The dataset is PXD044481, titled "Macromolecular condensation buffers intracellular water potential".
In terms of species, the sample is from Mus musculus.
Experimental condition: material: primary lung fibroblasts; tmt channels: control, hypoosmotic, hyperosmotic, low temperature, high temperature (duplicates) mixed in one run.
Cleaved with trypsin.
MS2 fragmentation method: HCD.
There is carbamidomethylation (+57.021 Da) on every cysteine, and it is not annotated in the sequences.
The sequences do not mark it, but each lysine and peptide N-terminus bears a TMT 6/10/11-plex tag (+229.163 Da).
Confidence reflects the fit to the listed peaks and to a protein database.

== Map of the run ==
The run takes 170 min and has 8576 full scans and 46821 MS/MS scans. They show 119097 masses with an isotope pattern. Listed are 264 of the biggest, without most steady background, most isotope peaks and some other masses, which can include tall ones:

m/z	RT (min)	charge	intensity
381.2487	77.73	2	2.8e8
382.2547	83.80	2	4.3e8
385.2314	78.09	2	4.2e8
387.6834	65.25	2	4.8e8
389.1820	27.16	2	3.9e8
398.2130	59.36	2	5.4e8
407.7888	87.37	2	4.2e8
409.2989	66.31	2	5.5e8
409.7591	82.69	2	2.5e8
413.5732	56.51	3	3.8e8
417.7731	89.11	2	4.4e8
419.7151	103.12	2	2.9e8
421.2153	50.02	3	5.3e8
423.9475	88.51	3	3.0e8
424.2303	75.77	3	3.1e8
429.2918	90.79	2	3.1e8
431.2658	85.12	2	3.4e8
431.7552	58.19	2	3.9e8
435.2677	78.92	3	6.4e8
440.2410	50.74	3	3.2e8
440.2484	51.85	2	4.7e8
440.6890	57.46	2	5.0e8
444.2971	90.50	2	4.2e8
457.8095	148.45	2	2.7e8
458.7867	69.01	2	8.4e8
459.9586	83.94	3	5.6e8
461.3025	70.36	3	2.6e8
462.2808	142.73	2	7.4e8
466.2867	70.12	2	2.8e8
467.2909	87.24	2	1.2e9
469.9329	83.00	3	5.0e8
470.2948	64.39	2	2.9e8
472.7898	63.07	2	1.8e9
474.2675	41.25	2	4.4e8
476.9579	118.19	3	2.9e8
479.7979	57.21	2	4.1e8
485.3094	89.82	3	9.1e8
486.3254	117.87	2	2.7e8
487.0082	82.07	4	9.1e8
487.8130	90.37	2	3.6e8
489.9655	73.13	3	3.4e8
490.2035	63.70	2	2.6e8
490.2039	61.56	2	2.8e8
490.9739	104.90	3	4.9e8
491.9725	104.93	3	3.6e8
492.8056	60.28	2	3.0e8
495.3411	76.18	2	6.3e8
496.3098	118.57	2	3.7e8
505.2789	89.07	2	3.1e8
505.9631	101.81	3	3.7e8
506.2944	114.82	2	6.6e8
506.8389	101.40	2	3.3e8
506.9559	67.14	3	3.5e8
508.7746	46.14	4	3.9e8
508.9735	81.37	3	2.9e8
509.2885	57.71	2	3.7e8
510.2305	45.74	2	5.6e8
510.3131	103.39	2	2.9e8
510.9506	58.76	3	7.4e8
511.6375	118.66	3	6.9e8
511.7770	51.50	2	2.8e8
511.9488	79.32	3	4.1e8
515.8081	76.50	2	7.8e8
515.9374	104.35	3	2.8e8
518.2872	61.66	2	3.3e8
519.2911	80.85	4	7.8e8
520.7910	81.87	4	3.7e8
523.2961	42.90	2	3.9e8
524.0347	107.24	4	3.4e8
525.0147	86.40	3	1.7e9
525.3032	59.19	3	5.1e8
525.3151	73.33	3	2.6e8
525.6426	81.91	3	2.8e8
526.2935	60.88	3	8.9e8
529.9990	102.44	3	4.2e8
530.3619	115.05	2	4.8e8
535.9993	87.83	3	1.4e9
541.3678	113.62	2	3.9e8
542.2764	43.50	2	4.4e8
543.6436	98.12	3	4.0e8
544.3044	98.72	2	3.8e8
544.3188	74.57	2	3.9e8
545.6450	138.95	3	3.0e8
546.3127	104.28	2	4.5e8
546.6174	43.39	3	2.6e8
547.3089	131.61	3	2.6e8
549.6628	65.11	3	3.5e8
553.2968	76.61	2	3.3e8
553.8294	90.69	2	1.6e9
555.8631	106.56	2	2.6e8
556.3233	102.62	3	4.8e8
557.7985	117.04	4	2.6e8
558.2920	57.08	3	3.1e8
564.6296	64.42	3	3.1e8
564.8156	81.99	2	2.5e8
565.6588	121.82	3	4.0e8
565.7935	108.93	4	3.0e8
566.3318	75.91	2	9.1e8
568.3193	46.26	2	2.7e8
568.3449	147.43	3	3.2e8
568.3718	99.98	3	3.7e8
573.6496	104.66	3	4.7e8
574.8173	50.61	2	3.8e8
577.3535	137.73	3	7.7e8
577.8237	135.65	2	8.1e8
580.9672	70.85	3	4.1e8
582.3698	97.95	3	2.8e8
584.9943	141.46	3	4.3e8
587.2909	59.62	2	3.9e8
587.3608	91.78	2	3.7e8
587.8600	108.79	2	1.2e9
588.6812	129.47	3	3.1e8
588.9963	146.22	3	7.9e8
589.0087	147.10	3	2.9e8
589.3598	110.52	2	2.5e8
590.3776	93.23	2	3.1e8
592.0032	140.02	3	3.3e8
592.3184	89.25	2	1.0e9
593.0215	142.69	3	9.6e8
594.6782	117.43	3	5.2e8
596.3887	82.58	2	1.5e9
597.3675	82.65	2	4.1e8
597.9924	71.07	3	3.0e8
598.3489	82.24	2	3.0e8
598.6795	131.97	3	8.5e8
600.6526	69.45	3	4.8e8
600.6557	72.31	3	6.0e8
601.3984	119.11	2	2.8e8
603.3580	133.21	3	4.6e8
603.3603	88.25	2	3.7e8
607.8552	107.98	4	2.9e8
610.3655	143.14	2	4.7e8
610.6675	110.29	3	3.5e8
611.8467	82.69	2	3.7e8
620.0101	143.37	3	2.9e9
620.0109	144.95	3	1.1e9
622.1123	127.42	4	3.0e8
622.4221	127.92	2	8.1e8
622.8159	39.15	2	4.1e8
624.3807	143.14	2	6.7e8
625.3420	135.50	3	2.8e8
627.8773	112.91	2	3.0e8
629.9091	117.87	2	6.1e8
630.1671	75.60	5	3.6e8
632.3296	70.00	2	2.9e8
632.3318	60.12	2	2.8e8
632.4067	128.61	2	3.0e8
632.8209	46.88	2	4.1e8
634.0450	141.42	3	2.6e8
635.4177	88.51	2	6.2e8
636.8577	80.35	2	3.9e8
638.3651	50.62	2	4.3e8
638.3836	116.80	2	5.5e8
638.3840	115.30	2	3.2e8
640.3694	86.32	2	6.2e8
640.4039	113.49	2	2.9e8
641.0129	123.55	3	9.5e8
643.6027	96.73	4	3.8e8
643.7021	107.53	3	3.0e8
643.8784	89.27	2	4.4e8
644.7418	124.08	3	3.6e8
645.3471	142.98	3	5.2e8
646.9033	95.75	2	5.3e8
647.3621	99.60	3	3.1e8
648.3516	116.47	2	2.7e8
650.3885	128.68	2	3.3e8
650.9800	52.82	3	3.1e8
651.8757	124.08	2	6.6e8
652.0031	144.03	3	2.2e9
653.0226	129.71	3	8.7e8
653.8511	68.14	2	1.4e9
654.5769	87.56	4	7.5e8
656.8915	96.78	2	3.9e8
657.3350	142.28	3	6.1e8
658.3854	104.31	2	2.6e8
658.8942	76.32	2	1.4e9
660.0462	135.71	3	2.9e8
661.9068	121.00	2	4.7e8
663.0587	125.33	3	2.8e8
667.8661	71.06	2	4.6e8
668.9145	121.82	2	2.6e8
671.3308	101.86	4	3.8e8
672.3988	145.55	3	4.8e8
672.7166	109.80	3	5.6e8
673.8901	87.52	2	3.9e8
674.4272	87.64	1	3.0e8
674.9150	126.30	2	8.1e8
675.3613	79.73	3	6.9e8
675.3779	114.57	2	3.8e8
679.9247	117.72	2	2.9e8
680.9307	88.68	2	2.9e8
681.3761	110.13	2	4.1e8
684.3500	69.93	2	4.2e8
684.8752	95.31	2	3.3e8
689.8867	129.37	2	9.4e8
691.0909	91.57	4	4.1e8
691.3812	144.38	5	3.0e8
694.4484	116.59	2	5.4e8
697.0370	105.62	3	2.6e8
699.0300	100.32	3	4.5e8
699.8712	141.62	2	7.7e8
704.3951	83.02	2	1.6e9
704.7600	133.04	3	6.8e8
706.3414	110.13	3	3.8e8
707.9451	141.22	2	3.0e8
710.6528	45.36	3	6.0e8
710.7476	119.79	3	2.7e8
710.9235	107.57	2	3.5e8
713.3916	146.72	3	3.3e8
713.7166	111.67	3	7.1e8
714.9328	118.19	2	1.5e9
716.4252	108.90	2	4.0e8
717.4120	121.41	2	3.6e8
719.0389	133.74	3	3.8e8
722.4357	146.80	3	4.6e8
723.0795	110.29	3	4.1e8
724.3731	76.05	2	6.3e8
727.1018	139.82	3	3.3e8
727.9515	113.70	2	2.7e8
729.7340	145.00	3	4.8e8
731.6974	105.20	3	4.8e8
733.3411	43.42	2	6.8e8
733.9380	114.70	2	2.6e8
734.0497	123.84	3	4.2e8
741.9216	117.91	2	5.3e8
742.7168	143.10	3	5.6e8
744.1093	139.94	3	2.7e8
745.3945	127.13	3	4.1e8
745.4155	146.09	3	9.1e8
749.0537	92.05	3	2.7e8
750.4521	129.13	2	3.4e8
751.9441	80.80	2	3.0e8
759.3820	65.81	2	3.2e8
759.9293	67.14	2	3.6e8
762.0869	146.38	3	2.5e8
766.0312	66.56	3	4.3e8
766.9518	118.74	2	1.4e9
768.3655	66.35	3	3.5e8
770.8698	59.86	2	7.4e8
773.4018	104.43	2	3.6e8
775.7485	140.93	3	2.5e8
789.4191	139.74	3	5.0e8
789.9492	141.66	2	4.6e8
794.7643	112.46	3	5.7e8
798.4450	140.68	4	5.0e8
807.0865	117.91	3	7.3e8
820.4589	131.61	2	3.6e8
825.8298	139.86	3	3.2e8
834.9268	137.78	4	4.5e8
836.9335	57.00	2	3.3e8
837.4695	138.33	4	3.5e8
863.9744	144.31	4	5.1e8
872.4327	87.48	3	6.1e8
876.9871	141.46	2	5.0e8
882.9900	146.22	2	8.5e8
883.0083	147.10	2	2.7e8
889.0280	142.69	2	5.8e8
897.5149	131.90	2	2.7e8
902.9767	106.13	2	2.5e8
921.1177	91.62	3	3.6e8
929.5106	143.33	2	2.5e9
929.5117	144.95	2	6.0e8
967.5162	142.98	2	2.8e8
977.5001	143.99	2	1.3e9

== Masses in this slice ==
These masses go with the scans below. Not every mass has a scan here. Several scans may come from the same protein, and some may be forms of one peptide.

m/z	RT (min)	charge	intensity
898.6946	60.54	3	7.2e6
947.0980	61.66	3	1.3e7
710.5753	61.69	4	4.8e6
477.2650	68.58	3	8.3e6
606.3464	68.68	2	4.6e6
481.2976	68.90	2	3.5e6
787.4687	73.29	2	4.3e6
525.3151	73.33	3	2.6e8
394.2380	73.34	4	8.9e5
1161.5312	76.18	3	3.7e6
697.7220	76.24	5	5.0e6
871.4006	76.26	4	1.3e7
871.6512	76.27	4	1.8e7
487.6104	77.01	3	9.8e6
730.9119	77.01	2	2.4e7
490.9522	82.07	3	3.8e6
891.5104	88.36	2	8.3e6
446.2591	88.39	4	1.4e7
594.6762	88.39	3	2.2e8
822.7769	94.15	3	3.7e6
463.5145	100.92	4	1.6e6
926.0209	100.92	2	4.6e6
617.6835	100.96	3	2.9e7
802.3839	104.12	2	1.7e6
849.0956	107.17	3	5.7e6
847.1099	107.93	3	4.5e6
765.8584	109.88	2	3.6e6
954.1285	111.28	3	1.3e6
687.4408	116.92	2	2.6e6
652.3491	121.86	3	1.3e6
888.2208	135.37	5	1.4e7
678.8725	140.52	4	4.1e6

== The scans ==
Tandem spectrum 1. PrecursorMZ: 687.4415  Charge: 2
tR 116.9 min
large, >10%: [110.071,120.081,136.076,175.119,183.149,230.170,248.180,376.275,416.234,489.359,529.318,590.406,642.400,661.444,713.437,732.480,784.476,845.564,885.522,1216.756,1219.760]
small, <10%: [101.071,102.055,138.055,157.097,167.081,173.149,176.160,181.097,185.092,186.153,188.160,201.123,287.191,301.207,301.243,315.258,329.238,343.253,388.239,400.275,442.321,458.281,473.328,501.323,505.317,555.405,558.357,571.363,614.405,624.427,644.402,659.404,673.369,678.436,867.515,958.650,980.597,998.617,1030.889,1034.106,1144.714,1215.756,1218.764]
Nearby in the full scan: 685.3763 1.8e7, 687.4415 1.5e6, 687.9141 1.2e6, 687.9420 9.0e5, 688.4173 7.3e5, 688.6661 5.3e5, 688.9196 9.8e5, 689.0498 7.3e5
Proposed peptides:
  GELLAATLK (99%)
Identified fragments:
imm E 102.055
whole tag 230.170
b1 287.191
y1 376.275
a2 388.239
b2 416.234
y2 489.359
a3 501.323
b3 529.318
y3 590.406
a4 614.405
b4 642.400
y4 661.444
precursor-H2O(2+) 678.436
b5 713.437
y5 732.480
b6 784.476
y6 845.564
b7-H2O 867.515
b7 885.522
y7 958.650
b8-H2O 980.597

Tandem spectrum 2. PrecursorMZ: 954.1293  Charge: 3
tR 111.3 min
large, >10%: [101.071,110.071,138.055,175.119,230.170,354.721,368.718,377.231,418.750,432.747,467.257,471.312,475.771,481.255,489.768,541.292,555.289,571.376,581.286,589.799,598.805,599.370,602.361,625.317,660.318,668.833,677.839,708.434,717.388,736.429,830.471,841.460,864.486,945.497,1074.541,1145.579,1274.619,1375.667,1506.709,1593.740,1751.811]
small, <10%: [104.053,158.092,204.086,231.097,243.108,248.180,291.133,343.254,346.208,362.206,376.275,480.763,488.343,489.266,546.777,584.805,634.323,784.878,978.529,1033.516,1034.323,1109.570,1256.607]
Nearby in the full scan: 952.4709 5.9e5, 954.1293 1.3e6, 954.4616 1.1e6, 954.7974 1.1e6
Proposed peptides:
  LQQHQNMSASMTEAEDLDGGSLLR (99%)
Identified fragments:
imm Q 101.071
imm M 104.053
imm H 110.071
y1-NH3 158.092
y1 175.119
whole tag 230.170
internal TE 231.097
internal QN 243.108
b1 343.254
b4(2+) 368.718
b5(2+) 432.747
b2 471.312
b6-H2O(2+) 480.763
b6-NH3(2+) 481.255
b6(2+) 489.768
b7-NH3(2+) 546.777
b7(2+) 555.289
a3 571.376
b8-H2O(2+) 589.799
b8(2+) 598.805
b3 599.370
y6 602.361
b9-H2O(2+) 625.317
b9(2+) 634.323
b10-H2O(2+) 668.833
b10(2+) 677.839
a4 708.434
y7 717.388
b4 736.429
b12-H2O(2+) 784.878
y8 830.471
b5 864.486
y9 945.497
b6 978.529
y10 1074.541
b7 1109.570
y11 1145.579
y12-H2O 1256.607
y12 1274.619
y13 1375.667
y14 1506.709
y15 1593.740
y17 1751.811

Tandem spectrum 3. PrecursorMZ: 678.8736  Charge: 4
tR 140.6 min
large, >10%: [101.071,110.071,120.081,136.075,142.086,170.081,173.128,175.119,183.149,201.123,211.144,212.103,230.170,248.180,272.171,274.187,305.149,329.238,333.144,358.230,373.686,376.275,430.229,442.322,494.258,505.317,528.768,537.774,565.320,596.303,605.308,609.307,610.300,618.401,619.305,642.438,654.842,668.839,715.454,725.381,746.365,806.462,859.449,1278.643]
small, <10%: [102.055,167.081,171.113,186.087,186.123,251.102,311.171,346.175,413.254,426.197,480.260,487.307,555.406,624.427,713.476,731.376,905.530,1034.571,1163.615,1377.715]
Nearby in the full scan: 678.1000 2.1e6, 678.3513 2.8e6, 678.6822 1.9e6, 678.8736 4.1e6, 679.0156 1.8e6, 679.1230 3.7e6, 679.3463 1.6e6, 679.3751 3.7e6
Proposed peptides:
  YTDHLQSYVIYSLGQPLEK (99%)
Identified fragments:
imm Q 101.071
imm E 102.055
imm H 110.071
imm Y 136.075
internal LG 171.113
internal SL-CO 173.128
internal PL-CO 183.149
internal GQ 186.087
internal SL 201.123
internal PL 211.144
whole tag 230.170
internal SY 251.102
y4(2+) 358.230
b4(2+) 373.686
y1 376.275
y5-H2O(2+) 413.254
b5(2+) 430.229
y2-H2O 487.307
b6(2+) 494.258
y2 505.317
b7-H2O(2+) 528.768
b7(2+) 537.774
b3 609.307
b8-H2O(2+) 610.300
y3 618.401
b8(2+) 619.305
b9(2+) 668.839
y4 715.454
b10(2+) 725.381
b4 746.365
b5 859.449

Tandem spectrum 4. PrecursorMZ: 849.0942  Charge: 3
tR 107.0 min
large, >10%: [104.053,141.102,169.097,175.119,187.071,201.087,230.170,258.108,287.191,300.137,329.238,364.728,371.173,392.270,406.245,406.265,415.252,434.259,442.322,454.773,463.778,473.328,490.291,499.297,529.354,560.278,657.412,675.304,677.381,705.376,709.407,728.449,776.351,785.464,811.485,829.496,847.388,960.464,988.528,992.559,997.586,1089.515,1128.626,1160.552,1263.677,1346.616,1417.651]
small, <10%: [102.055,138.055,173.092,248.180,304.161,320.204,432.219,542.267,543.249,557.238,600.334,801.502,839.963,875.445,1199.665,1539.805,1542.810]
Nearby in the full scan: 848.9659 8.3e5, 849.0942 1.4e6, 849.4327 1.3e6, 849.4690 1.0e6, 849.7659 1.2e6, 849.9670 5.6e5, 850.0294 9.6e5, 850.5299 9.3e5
Proposed peptides:
  VLSQATPAMAGEAELATDQQER (99%)
Identified fragments:
imm E 102.055
imm M 104.053
internal PA-CO 141.102
internal PA 169.097
internal AT 173.092
y1 175.119
internal GE 187.071
internal EA 201.087
whole tag 230.170
internal QE 258.108
internal PAM 300.137
y2 304.161
b1 329.238
internal PAMA 371.173
y3 432.219
b2 442.322
b3 529.354
y4-H2O 542.267
y4-NH3 543.249
internal PAMAGE 557.238
y4 560.278
b4 657.412
y5 675.304
b5 728.449
y6 776.351
a6 801.502
b6-H2O 811.485
b6 829.496
y7 847.388
y8 960.464
b8 997.586
y9 1089.515
b9 1128.626
y10 1160.552
b10 1199.665
y12 1346.616
y13 1417.651

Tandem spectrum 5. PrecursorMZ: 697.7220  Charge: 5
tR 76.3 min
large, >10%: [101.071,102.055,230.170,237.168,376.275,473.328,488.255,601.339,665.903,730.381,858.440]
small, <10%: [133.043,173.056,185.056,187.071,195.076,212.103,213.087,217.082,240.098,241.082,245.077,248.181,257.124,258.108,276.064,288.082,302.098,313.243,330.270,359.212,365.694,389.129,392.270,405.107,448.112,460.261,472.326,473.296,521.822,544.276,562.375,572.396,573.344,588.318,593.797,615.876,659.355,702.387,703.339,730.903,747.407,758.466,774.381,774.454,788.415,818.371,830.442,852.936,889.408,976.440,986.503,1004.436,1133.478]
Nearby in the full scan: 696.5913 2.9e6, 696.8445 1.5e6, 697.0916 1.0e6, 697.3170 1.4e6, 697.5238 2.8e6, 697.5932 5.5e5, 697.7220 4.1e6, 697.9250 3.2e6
Proposed peptides:
  EELEQQTDGDCDEEDDDKDGEVPK as its M+2 isotope (99%)
Identified fragments:
imm Q 101.071
imm E 102.055
imm C(cam) 133.043
internal DG 173.056
internal GE 187.071
internal TD 217.082
whole tag 230.170
y2(2+) 237.168
internal EQ-H2O 240.098
internal DE 245.077
internal QQ 257.124
internal EQ 258.108
internal DC 276.064
internal DGD 288.082
internal DGE 302.098
b1 359.212
y1 376.275
internal TDGD 389.129
internal CDE 405.107
internal DGDC 448.112
a2 460.261
y2 473.328
b2 488.255
y3 572.396
a3 573.344
internal DDK 588.318
b3 601.339
y7(2+) 615.876
internal KDGE 659.355
a4 702.387
b4 730.381
y9(2+) 730.903
y5 758.466
y10(2+) 788.415
a5 830.442
y11(2+) 852.936
b5 858.440
b6 986.503

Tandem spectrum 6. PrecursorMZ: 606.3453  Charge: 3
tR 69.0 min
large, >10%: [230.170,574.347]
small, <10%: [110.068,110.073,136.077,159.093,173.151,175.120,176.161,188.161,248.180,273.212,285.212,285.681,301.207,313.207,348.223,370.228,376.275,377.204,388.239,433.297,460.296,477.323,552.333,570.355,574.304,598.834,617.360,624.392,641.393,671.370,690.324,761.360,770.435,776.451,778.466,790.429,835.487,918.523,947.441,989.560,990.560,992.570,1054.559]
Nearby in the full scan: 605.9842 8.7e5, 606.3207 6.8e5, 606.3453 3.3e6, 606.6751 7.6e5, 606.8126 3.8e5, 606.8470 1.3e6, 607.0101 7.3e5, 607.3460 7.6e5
Proposed peptides: unidentified

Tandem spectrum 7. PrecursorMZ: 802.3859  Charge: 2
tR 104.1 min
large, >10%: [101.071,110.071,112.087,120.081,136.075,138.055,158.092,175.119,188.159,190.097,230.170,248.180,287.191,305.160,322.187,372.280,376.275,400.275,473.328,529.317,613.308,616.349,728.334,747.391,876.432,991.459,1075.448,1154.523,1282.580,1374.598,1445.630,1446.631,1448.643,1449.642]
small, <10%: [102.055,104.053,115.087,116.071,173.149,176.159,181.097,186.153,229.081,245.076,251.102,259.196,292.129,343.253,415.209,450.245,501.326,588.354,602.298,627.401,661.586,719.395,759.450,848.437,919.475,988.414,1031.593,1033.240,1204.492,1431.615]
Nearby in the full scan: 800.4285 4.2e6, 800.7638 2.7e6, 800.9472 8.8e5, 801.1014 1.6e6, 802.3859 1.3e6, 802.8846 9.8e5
Proposed peptides:
  GLESMEDYQFR (99%)
Identified fragments:
imm Q 101.071
imm E 102.055
imm M 104.053
imm R-NH3 112.087
imm F 120.081
imm Y 136.075
y1-NH3 158.092
y1 175.119
whole tag 230.170
internal ED 245.076
a1 259.196
b1 287.191
internal YQ 292.129
y2-NH3 305.160
y2 322.187
a2 372.280
b2 400.275
y3 450.245
a3 501.326
b3 529.317
a4 588.354
y4 613.308
b4 616.349
a5 719.395
y5 728.334
b5 747.391
a6 848.437
b6 876.432
y7 988.414
b7 991.459
y8 1075.448
b8 1154.523
y9 1204.492
b9 1282.580

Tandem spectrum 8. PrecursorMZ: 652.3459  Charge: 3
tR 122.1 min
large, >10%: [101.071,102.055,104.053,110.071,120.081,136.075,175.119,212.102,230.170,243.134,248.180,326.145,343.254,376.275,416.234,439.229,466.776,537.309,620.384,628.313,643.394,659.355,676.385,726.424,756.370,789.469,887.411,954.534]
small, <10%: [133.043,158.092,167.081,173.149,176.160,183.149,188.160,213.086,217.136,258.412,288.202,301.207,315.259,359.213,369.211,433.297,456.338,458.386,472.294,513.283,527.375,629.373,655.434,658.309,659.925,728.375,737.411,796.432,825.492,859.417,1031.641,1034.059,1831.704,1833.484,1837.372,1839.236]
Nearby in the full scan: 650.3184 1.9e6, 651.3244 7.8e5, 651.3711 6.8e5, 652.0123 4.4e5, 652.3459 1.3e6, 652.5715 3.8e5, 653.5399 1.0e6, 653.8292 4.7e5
Proposed peptides:
  ADPDQMIEVPNNIIR as its M+1 isotope (99%)
Identified fragments:
imm Q 101.071
imm E 102.055
imm M 104.053
y1-NH3 158.092
y1 175.119
whole tag 230.170
y2 288.202
b1 301.207
internal PNN 326.145
b2 416.234
internal PNNI 439.229
b3 513.283
b4 628.313
y5 629.373
y6 726.424
a5 728.375
b5 756.370
y7 825.492
a6 859.417
b6 887.411
y8 954.534

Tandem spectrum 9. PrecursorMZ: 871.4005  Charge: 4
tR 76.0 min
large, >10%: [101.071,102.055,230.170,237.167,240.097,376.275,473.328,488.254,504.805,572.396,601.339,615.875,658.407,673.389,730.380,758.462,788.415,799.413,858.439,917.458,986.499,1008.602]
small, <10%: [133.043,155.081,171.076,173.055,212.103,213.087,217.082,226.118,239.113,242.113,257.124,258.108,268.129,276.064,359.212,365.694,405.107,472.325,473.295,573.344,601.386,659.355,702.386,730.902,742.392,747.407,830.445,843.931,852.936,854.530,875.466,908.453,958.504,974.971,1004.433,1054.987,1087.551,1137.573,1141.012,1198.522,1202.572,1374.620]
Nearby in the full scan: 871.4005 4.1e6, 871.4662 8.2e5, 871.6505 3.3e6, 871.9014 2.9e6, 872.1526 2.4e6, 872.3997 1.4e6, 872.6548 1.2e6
Proposed peptides:
  EELEQQTDGDCDEEDDDKDGEVPK (99%)
Identified fragments:
imm Q 101.071
imm E 102.055
imm C(cam) 133.043
internal DG 173.055
internal TD 217.082
whole tag 230.170
y2(2+) 237.167
internal EQ-H2O 240.097
internal QQ 257.124
internal EQ 258.108
internal DC 276.064
b1 359.212
y1 376.275
internal CDE 405.107
internal DK 473.295
y2 473.328
b2 488.254
y3 572.396
a3 573.344
b3 601.339
y7(2+) 615.875
internal KDGE 659.355
y8(2+) 673.389
a4 702.386
b4 730.380
y9(2+) 730.902
y5 758.462
y10(2+) 788.415
a5 830.445
y11-H2O(2+) 843.931
y11(2+) 852.936
b5 858.439
y12-H2O(2+) 908.453
y12(2+) 917.458
a6 958.504
y13(2+) 974.971
b6 986.499
y14(2+) 1054.987
b7 1087.551
y16(2+) 1141.012
y17(2+) 1198.522
b8 1202.572
b10 1374.620

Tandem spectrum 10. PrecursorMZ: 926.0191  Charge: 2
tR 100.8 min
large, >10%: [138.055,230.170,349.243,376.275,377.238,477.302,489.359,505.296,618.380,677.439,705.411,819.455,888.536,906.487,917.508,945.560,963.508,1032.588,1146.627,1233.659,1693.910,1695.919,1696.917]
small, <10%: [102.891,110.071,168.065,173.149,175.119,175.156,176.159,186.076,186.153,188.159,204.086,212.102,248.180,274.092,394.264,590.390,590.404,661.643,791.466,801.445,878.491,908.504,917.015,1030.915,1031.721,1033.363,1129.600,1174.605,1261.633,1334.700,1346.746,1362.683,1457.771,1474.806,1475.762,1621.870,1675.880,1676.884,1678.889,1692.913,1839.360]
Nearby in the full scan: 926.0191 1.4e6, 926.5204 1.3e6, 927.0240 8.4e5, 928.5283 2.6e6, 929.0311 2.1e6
Proposed peptides:
  FQLSNSGPNSTLK (99%)
Identified fragments:
internal PN 212.102
whole tag 230.170
a1 349.243
y1 376.275
b1 377.238
a2 477.302
y2 489.359
b2 505.296
a3 590.390
y3 590.404
b3 618.380
y4 677.439
b4 705.411
b5-H2O 801.445
b5 819.455
a6 878.491
y6 888.536
b6 906.487
precursor-H2O(2+) 917.015
precursor-NH3(2+) 917.508
y7 945.560
b7 963.508
y8 1032.588
y9-NH3 1129.600
y9 1146.627
b9 1174.605
y10 1233.659
b10 1261.633
y11 1346.746
b11 1362.683
y12 1474.806
b12 1475.762

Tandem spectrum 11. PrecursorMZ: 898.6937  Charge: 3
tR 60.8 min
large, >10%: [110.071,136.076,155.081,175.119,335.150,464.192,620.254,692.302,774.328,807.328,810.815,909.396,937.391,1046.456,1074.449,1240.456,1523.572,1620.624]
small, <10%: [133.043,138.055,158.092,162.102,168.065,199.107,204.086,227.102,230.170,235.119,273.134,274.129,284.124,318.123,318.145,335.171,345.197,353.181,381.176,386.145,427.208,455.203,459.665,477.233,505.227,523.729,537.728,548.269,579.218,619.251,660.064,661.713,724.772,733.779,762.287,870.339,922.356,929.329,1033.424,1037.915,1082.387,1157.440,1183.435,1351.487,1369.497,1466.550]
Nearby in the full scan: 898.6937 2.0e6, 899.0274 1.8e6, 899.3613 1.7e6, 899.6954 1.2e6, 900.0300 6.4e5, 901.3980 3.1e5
Proposed peptides:
  DCDPGYHPGPEGTCDDIDECR (99%)
Identified fragments:
imm H 110.071
imm C(cam) 133.043
imm Y 136.076
internal PG 155.081
y1-NH3 158.092
y1 175.119
internal PE-CO 199.107
internal PE 227.102
whole tag 230.170
internal HP 235.119
internal GPE 284.124
y2-NH3 318.123
internal PGY 318.145
y2 335.150
b1 345.197
internal PGPE 381.176
internal PGYH 455.203
y3 464.192
a2 477.233
b2 505.227
b7(2+) 537.728
y4 579.218
b3 620.254
y5 692.302
y12-H2O(2+) 724.772
y12(2+) 733.779
y13(2+) 762.287
b5 774.328
y6 807.328
y14(2+) 810.815
y15-H2O(2+) 870.339
a6 909.396
y7 922.356
b6 937.391
y18(2+) 1037.915
a7 1046.456
b7 1074.449
y8 1082.387
y9 1183.435
y10 1240.456
y11-H2O 1351.487
y11 1369.497
y12 1466.550
y13 1523.572
y14 1620.624

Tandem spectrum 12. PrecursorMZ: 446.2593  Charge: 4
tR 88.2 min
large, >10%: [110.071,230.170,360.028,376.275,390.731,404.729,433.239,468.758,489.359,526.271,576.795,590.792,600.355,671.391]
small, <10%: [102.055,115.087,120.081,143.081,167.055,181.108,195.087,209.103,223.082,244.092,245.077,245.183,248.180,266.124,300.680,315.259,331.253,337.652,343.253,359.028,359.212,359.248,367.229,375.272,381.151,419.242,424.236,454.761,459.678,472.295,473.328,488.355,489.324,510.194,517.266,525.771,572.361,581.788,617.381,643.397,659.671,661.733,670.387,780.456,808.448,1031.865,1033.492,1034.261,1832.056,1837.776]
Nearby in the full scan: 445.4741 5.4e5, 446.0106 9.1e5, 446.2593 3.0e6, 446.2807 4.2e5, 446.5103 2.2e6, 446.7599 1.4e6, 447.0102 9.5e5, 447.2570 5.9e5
Proposed peptides:
  ELQAHGADELLK (99%)
Identified fragments:
imm E 102.055
imm H 110.071
internal AH-CO 181.108
internal HG 195.087
internal AH 209.103
whole tag 230.170
internal GAD 244.092
internal DE 245.077
y2(2+) 245.183
internal AHG 266.124
b1 359.212
y1-NH3 359.248
y1 376.275
internal HGAD 381.151
b5(2+) 404.729
b6-H2O(2+) 424.236
b6(2+) 433.239
b7(2+) 468.758
b2 472.295
y2 489.359
b8-H2O(2+) 517.266
b8(2+) 526.271
a3 572.361
b9-H2O(2+) 581.788
b9(2+) 590.792
b3 600.355
a4 643.397
b4 671.391
a5 780.456
b5 808.448

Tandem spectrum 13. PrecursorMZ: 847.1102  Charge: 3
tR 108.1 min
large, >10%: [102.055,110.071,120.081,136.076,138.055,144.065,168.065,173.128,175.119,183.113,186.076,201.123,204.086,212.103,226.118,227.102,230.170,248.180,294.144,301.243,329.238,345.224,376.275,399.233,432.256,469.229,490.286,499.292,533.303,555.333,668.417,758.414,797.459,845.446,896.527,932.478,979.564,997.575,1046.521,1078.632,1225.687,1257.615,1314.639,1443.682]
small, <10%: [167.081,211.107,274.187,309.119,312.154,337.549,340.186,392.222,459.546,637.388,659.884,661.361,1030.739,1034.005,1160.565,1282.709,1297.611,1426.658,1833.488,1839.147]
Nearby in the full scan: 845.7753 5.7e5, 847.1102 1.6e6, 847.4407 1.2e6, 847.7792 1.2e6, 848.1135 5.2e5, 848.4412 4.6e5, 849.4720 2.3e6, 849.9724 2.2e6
Proposed peptides:
  VPEIEVTVEGPNNSSPQTSAVR (99%)
Identified fragments:
imm E 102.055
internal VT-CO 173.128
y1 175.119
internal VT-H2O 183.113
internal VT 201.123
internal PN 212.103
internal PQ 226.118
internal PE 227.102
whole tag 230.170
y2 274.187
a1 301.243
b1 329.238
internal PEI 340.186
y3 345.224
y4 432.256
internal PEIE 469.229
y5 533.303
b3 555.333
y6 661.361
b4 668.417
y7 758.414
b5 797.459
y8 845.446
b6 896.527
y9 932.478
b7-H2O 979.564
b7 997.575
y10 1046.521
b8-H2O 1078.632
y11 1160.565
b9 1225.687
y12 1257.615
b10 1282.709
y13-NH3 1297.611
y13 1314.639
y14-NH3 1426.658
y14 1443.682

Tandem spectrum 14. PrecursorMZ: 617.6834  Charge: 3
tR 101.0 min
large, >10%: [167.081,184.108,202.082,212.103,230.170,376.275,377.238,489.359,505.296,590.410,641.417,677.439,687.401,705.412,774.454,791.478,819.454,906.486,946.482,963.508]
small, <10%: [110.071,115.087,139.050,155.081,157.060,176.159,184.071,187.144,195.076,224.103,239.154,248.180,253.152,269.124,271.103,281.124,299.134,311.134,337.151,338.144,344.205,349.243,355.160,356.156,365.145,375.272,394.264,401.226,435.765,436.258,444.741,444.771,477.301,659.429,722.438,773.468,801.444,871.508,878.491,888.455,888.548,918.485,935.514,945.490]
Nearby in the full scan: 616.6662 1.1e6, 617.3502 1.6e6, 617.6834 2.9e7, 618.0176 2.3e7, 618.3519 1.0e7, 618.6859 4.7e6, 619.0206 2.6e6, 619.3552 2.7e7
The same neutral mass as scan 10, in a different charge state and at about the same time. Shared peaks include that scan's b4, b5, b6, b7, y1, y2, y3 and y4.
Proposed peptides:
  FQLSNSGPNSTLK (99%)
Identified fragments:
internal GP 155.081
internal SN-H2O 184.071
internal PN-CO 184.108
internal SN 202.082
internal PN 212.103
whole tag 230.170
internal GPN 269.124
internal PNS-H2O 281.124
internal PNS 299.134
a1 349.243
internal NSGP 356.156
y1 376.275
b1 377.238
y6-H2O(2+) 435.765
y6-NH3(2+) 436.258
y6(2+) 444.771
a2 477.301
y2 489.359
b2 505.296
y3 590.410
y4-H2O 659.429
y4 677.439
b4-H2O 687.401
b4 705.412
y5-H2O 773.468
y5-NH3 774.454
y5 791.478
b5-H2O 801.444
b5 819.454
y6-NH3 871.508
a6 878.491
b6 906.486
a7 935.514
b7-H2O 945.490
b7-NH3 946.482
b7 963.508

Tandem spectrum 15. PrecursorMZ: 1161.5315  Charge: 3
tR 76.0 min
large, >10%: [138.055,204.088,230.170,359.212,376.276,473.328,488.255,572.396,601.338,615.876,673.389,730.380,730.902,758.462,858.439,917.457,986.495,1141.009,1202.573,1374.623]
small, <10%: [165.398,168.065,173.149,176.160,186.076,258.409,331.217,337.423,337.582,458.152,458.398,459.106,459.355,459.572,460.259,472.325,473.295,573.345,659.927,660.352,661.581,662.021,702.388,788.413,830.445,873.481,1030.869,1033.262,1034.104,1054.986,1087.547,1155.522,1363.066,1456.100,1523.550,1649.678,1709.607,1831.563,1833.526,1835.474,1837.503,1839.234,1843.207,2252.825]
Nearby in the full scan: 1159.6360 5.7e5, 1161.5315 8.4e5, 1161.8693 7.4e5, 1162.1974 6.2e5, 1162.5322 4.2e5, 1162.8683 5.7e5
Same neutral mass as scan 9, in a different charge state and at about the same time. The peaks in common include scan 9's y5, y7(2+), y8(2+), y9(2+), y10(2+), y12(2+), y14(2+) and y16(2+).
Proposed peptides:
  EELEQQTDGDCDEEDDDKDGEVPK (99%)
Identified fragments:
whole tag 230.170
a1 331.217
b1 359.212
y1 376.276
a2 460.259
internal DK 473.295
y2 473.328
b2 488.255
y3 572.396
a3 573.345
b3 601.338
y7(2+) 615.876
y8(2+) 673.389
a4 702.388
b4 730.380
y9(2+) 730.902
y5 758.462
y10(2+) 788.413
a5 830.445
b5 858.439
y6 873.481
y12(2+) 917.457
b6 986.495
y14(2+) 1054.986
b7 1087.547
y16(2+) 1141.009
precursor-H2O(3+) 1155.522
b8 1202.573
b19(2+) 1363.066
b10 1374.623
b21(2+) 1456.100
b12 1649.678
b17 2252.825

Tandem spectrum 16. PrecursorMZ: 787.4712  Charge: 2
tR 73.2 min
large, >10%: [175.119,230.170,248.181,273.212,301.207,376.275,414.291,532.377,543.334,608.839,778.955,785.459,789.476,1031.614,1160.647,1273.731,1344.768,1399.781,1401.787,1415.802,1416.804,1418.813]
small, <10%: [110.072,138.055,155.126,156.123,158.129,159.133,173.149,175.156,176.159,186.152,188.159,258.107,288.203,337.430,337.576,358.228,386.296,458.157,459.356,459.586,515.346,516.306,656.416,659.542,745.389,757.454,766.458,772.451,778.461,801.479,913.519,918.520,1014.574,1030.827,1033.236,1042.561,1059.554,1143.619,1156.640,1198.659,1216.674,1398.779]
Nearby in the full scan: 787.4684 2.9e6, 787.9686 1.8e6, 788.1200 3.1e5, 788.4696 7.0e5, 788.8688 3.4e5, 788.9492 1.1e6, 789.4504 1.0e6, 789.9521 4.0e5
Proposed peptides:
  ALELEQERK (99%)
Identified fragments:
whole tag 230.170
internal EQ 258.107
a1 273.212
b1 301.207
y1 376.275
a2 386.296
b2 414.291
y6(2+) 516.306
y2 532.377
b3 543.334
b4 656.416
y4-NH3 772.451
precursor-H2O(2+) 778.461
precursor-NH3(2+) 778.955
b5 785.459
y4 789.476
b6 913.519
y5 918.520
y6-NH3 1014.574
b7 1042.561
y7-NH3 1143.619
y7 1160.647
b8 1198.659
y8 1273.731

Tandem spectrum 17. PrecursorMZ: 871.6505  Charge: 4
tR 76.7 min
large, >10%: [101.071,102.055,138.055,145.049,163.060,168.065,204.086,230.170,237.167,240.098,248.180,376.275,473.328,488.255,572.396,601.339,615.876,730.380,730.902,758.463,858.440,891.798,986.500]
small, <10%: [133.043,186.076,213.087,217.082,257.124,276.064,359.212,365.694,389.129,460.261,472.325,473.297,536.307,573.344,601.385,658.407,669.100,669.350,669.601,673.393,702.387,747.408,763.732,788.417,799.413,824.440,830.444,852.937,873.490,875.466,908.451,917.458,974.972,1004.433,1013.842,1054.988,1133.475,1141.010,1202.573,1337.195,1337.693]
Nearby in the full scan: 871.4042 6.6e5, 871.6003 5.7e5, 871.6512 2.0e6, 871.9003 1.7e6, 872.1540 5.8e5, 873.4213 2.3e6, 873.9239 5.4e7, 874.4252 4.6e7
Proposed peptides:
  EELEQQTDGDCDEEDDDKDGEVPK as its M+1 isotope (99%)
Identified fragments:
imm Q 101.071
imm E 102.055
imm C(cam) 133.043
internal TD 217.082
whole tag 230.170
y2(2+) 237.167
internal QQ 257.124
internal DC 276.064
b1 359.212
y1 376.275
internal TDGD 389.129
a2 460.261
y2 473.328
b2 488.255
y3 572.396
a3 573.344
b3 601.339
y7(2+) 615.876
y8(2+) 673.393
a4 702.387
b4 730.380
y9(2+) 730.902
y5 758.463
y10(2+) 788.417
a5 830.444
y11(2+) 852.937
b5 858.440
y6 873.490
y12-H2O(2+) 908.451
y12(2+) 917.458
y13(2+) 974.972
b6 986.500
y14(2+) 1054.988
y16(2+) 1141.010
b8 1202.573

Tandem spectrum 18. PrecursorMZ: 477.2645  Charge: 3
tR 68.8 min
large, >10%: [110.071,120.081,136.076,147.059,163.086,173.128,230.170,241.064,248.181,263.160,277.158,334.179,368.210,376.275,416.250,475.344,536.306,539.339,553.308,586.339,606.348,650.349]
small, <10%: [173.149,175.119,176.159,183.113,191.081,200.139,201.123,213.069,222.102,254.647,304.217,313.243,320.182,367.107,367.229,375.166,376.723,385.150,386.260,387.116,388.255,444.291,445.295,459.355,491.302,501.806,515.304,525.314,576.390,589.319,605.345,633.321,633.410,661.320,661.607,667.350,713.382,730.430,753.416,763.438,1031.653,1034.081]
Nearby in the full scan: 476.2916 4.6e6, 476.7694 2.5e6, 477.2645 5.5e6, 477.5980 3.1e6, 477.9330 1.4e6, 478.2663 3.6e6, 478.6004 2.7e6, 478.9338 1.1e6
Proposed peptides:
  WHNINCK (98%)
Identified fragments:
imm H 110.071
whole tag 230.170
b2(2+) 277.158
b3(2+) 334.179
y1 376.275
a1 388.255
b1 416.250
a2 525.314
y2 536.306
b2 553.308
y3-NH3 633.321
y3 650.349
b3 667.350
y4 763.438

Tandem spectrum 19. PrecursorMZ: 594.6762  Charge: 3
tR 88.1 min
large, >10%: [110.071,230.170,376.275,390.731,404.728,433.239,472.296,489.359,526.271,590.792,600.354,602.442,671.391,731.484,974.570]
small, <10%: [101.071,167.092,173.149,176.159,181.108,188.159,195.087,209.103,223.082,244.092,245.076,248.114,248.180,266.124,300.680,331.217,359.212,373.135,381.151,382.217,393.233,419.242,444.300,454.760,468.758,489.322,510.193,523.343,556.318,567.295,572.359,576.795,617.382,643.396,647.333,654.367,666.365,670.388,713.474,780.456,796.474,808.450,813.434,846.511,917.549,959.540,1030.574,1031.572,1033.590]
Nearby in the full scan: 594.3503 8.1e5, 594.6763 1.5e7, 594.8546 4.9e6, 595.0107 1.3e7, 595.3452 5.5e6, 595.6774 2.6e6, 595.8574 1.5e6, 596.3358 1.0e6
Same neutral mass as scan 12, in a different charge state and at about the same time. The peaks in common include scan 12's b5, b5(2+), b6(2+), b7(2+), b8(2+), b9(2+), y1 and y2.
Proposed peptides:
  ELQAHGADELLK (99%)
Identified fragments:
imm Q 101.071
imm H 110.071
internal HG-CO 167.092
internal AH-CO 181.108
internal HG 195.087
internal AH 209.103
whole tag 230.170
internal GAD 244.092
internal DE 245.076
internal AHG 266.124
a1 331.217
b1 359.212
internal GADE 373.135
y1 376.275
internal HGAD 381.151
b5(2+) 404.728
b6(2+) 433.239
a2 444.300
b7(2+) 468.758
b2 472.296
y2 489.359
b8(2+) 526.271
y8(2+) 556.318
a3 572.359
b9(2+) 590.792
b3 600.354
y3 602.442
a4 643.396
b10(2+) 647.333
b4-NH3 654.367
b4 671.391
y4-H2O 713.474
y4 731.484
a5 780.456
b5 808.450
y5 846.511
y6 917.549
y7 974.570

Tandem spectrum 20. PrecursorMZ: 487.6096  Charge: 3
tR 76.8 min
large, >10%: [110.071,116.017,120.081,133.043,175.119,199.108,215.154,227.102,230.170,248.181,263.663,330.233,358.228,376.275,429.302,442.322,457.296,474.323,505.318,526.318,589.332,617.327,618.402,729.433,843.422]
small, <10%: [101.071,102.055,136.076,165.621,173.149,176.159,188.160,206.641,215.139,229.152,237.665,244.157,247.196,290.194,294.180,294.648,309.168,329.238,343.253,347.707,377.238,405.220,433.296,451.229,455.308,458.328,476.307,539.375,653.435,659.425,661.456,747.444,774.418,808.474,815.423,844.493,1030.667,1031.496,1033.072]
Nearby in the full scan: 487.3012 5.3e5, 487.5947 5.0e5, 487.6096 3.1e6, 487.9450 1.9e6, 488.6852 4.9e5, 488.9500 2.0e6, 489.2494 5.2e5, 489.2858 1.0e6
Proposed peptides:
  QVCPELEK (99%)
Identified fragments:
imm Q 101.071
imm E 102.055
imm C(cam) 133.043
internal PE-CO 199.108
internal PE 227.102
whole tag 230.170
y2-H2O(2+) 244.157
a1 330.233
b1 358.228
y1 376.275
a2 429.302
b2 457.296
y2 505.318
a3 589.332
b3 617.327
y3 618.402
y4-H2O 729.433
y4 747.444
a5 815.423
b5 843.422
y5 844.493

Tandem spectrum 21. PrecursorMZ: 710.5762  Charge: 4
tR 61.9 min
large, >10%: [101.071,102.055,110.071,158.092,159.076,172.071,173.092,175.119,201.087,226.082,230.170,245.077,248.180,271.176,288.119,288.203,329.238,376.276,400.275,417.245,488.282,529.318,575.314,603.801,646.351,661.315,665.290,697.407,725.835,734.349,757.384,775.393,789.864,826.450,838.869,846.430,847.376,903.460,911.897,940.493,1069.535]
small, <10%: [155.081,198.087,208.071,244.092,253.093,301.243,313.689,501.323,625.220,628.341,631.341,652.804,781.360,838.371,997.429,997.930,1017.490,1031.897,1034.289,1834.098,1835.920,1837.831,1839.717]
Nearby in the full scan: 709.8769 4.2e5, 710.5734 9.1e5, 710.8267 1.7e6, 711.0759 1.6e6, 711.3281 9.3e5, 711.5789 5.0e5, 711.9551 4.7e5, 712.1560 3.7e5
Proposed peptides:
  VAEPAENEHDEQDENGAEASAELR (99%)
Identified fragments:
imm Q 101.071
imm E 102.055
imm H 110.071
y1-NH3 158.092
internal AS 159.076
internal NG 172.071
internal AE-CO 173.092
y1 175.119
internal AE 201.087
internal EN-H2O 226.082
whole tag 230.170
internal EN 244.092
internal DE 245.077
internal HD 253.093
y2-NH3 271.176
internal EAS 288.119
y2 288.203
a1 301.243
b1 329.238
b2 400.275
y3 417.245
y4 488.282
a3 501.323
b3 529.318
y5 575.314
b9(2+) 603.801
y6-H2O 628.341
y6 646.351
b10-NH3(2+) 652.804
b10(2+) 661.315
b5 697.407
b11(2+) 725.835
y7-H2O 757.384
y7 775.393
b12(2+) 789.864
b6 826.450
b13-H2O(2+) 838.371
b13-NH3(2+) 838.869
y8 846.430
b13(2+) 847.376
y9 903.460
b14(2+) 911.897
b7 940.493
b16(2+) 997.429
b16(2+) isotope 997.930
y10 1017.490
b8 1069.535

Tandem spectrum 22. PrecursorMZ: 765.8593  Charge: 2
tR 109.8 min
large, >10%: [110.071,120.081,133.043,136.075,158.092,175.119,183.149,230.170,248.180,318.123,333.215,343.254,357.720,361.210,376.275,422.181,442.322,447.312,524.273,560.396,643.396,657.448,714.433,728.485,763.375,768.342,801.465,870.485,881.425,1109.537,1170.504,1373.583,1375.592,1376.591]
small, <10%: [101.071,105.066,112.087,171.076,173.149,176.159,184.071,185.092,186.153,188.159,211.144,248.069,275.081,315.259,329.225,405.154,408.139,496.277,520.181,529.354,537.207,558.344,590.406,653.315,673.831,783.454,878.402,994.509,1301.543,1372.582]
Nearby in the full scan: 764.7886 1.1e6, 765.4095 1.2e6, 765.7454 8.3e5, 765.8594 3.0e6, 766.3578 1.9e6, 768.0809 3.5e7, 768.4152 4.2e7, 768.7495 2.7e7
Proposed peptides:
  MYEDLLDSCR (99%)
Identified fragments:
imm R-NH3 112.087
imm C(cam) 133.043
imm Y 136.075
y1-NH3 158.092
y1 175.119
whole tag 230.170
y2-NH3 318.123
a1 333.215
b1 361.210
y3-NH3 405.154
internal YED 408.139
y3 422.181
a2 496.277
y4-NH3 520.181
b2 524.273
y4 537.207
b3 653.315
y6 763.375
b4 768.342
y7 878.402
b5 881.425
b6 994.509
b7 1109.537
y9 1170.504
Probably co-isolated: IVSNASCTTNCLSPLAK (3+), giving y1 376.275, b2 442.322, y2 447.312, b3 529.354, y3 560.396, b4 643.396, y4 657.448, b5 714.433, b6 801.465

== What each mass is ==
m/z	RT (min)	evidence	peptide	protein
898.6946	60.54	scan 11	DCDPGYHPGPEGTCDDIDECR	Ltbp4
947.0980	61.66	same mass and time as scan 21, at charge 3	VAEPAENEHDEQDENGAEASAELR	Msn
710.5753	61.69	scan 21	VAEPAENEHDEQDENGAEASAELR	Msn
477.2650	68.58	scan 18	WHNINCK	Mndal (or a close relative)
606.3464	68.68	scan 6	unknown	-
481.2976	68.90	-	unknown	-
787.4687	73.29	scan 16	ALELEQERK	Msn
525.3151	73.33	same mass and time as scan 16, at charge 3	ALELEQERK	Msn
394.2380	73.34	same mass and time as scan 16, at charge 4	ALELEQERK	Msn
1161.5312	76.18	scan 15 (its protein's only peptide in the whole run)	EELEQQTDGDCDEEDDDKDGEVPK	Sec62 (rests on one peptide)
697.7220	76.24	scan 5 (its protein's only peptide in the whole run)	EELEQQTDGDCDEEDDDKDGEVPK as its M+2 isotope	Sec62 (rests on one peptide)
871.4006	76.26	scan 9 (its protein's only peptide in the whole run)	EELEQQTDGDCDEEDDDKDGEVPK	Sec62 (rests on one peptide)
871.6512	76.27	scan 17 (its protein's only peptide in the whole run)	EELEQQTDGDCDEEDDDKDGEVPK as its M+1 isotope	Sec62 (rests on one peptide)
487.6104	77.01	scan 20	QVCPELEK	Acsf2
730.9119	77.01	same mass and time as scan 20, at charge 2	QVCPELEK	Acsf2
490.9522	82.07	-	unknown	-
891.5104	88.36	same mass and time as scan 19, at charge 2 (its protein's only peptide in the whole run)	ELQAHGADELLK	Arpc2 (rests on one peptide)
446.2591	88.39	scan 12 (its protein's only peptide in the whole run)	ELQAHGADELLK	Arpc2 (rests on one peptide)
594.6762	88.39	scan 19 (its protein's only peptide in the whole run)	ELQAHGADELLK	Arpc2 (rests on one peptide)
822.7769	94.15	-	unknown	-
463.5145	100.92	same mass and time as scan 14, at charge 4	FQLSNSGPNSTLK	Esyt2
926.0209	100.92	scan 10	FQLSNSGPNSTLK	Esyt2
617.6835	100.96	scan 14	FQLSNSGPNSTLK	Esyt2
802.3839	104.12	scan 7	GLESMEDYQFR	Mndal
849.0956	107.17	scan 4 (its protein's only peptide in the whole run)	VLSQATPAMAGEAELATDQQER	Hspbp1 (rests on one peptide)
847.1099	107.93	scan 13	VPEIEVTVEGPNNSSPQTSAVR	Gtf2i
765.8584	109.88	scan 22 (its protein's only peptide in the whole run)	MYEDLLDSCR	Csprs (or a close relative) (rests on one peptide)
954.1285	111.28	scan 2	LQQHQNMSASMTEAEDLDGGSLLR	Exoc1
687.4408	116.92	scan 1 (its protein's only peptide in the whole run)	GELLAATLK	Kptn (rests on one peptide)
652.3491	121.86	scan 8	ADPDQMIEVPNNIIR as its M+1 isotope	Mndal
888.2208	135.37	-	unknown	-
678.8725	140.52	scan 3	YTDHLQSYVIYSLGQPLEK	Exoc1

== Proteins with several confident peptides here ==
- Scans 2 and 3: 2 peptides of Exocyst complex component 1 (Exoc1, Q8R3S6). These scans cover residues 539-562 and 759-777 of its 894 residues.
- Scans 7, 8 and 18: 3 peptides of Myeloid cell nuclear differentiation antigen-like protein (Mndal, D0QMC3). These scans cover residues 12-22, 392-406 and 461-467 of its 538 residues. 1 of the peptides could also come from a close relative.
- Scans 16 and 21: 2 peptides of Moesin (Msn, P26041). These scans cover residues 372-380 and 472-495 of its 577 residues.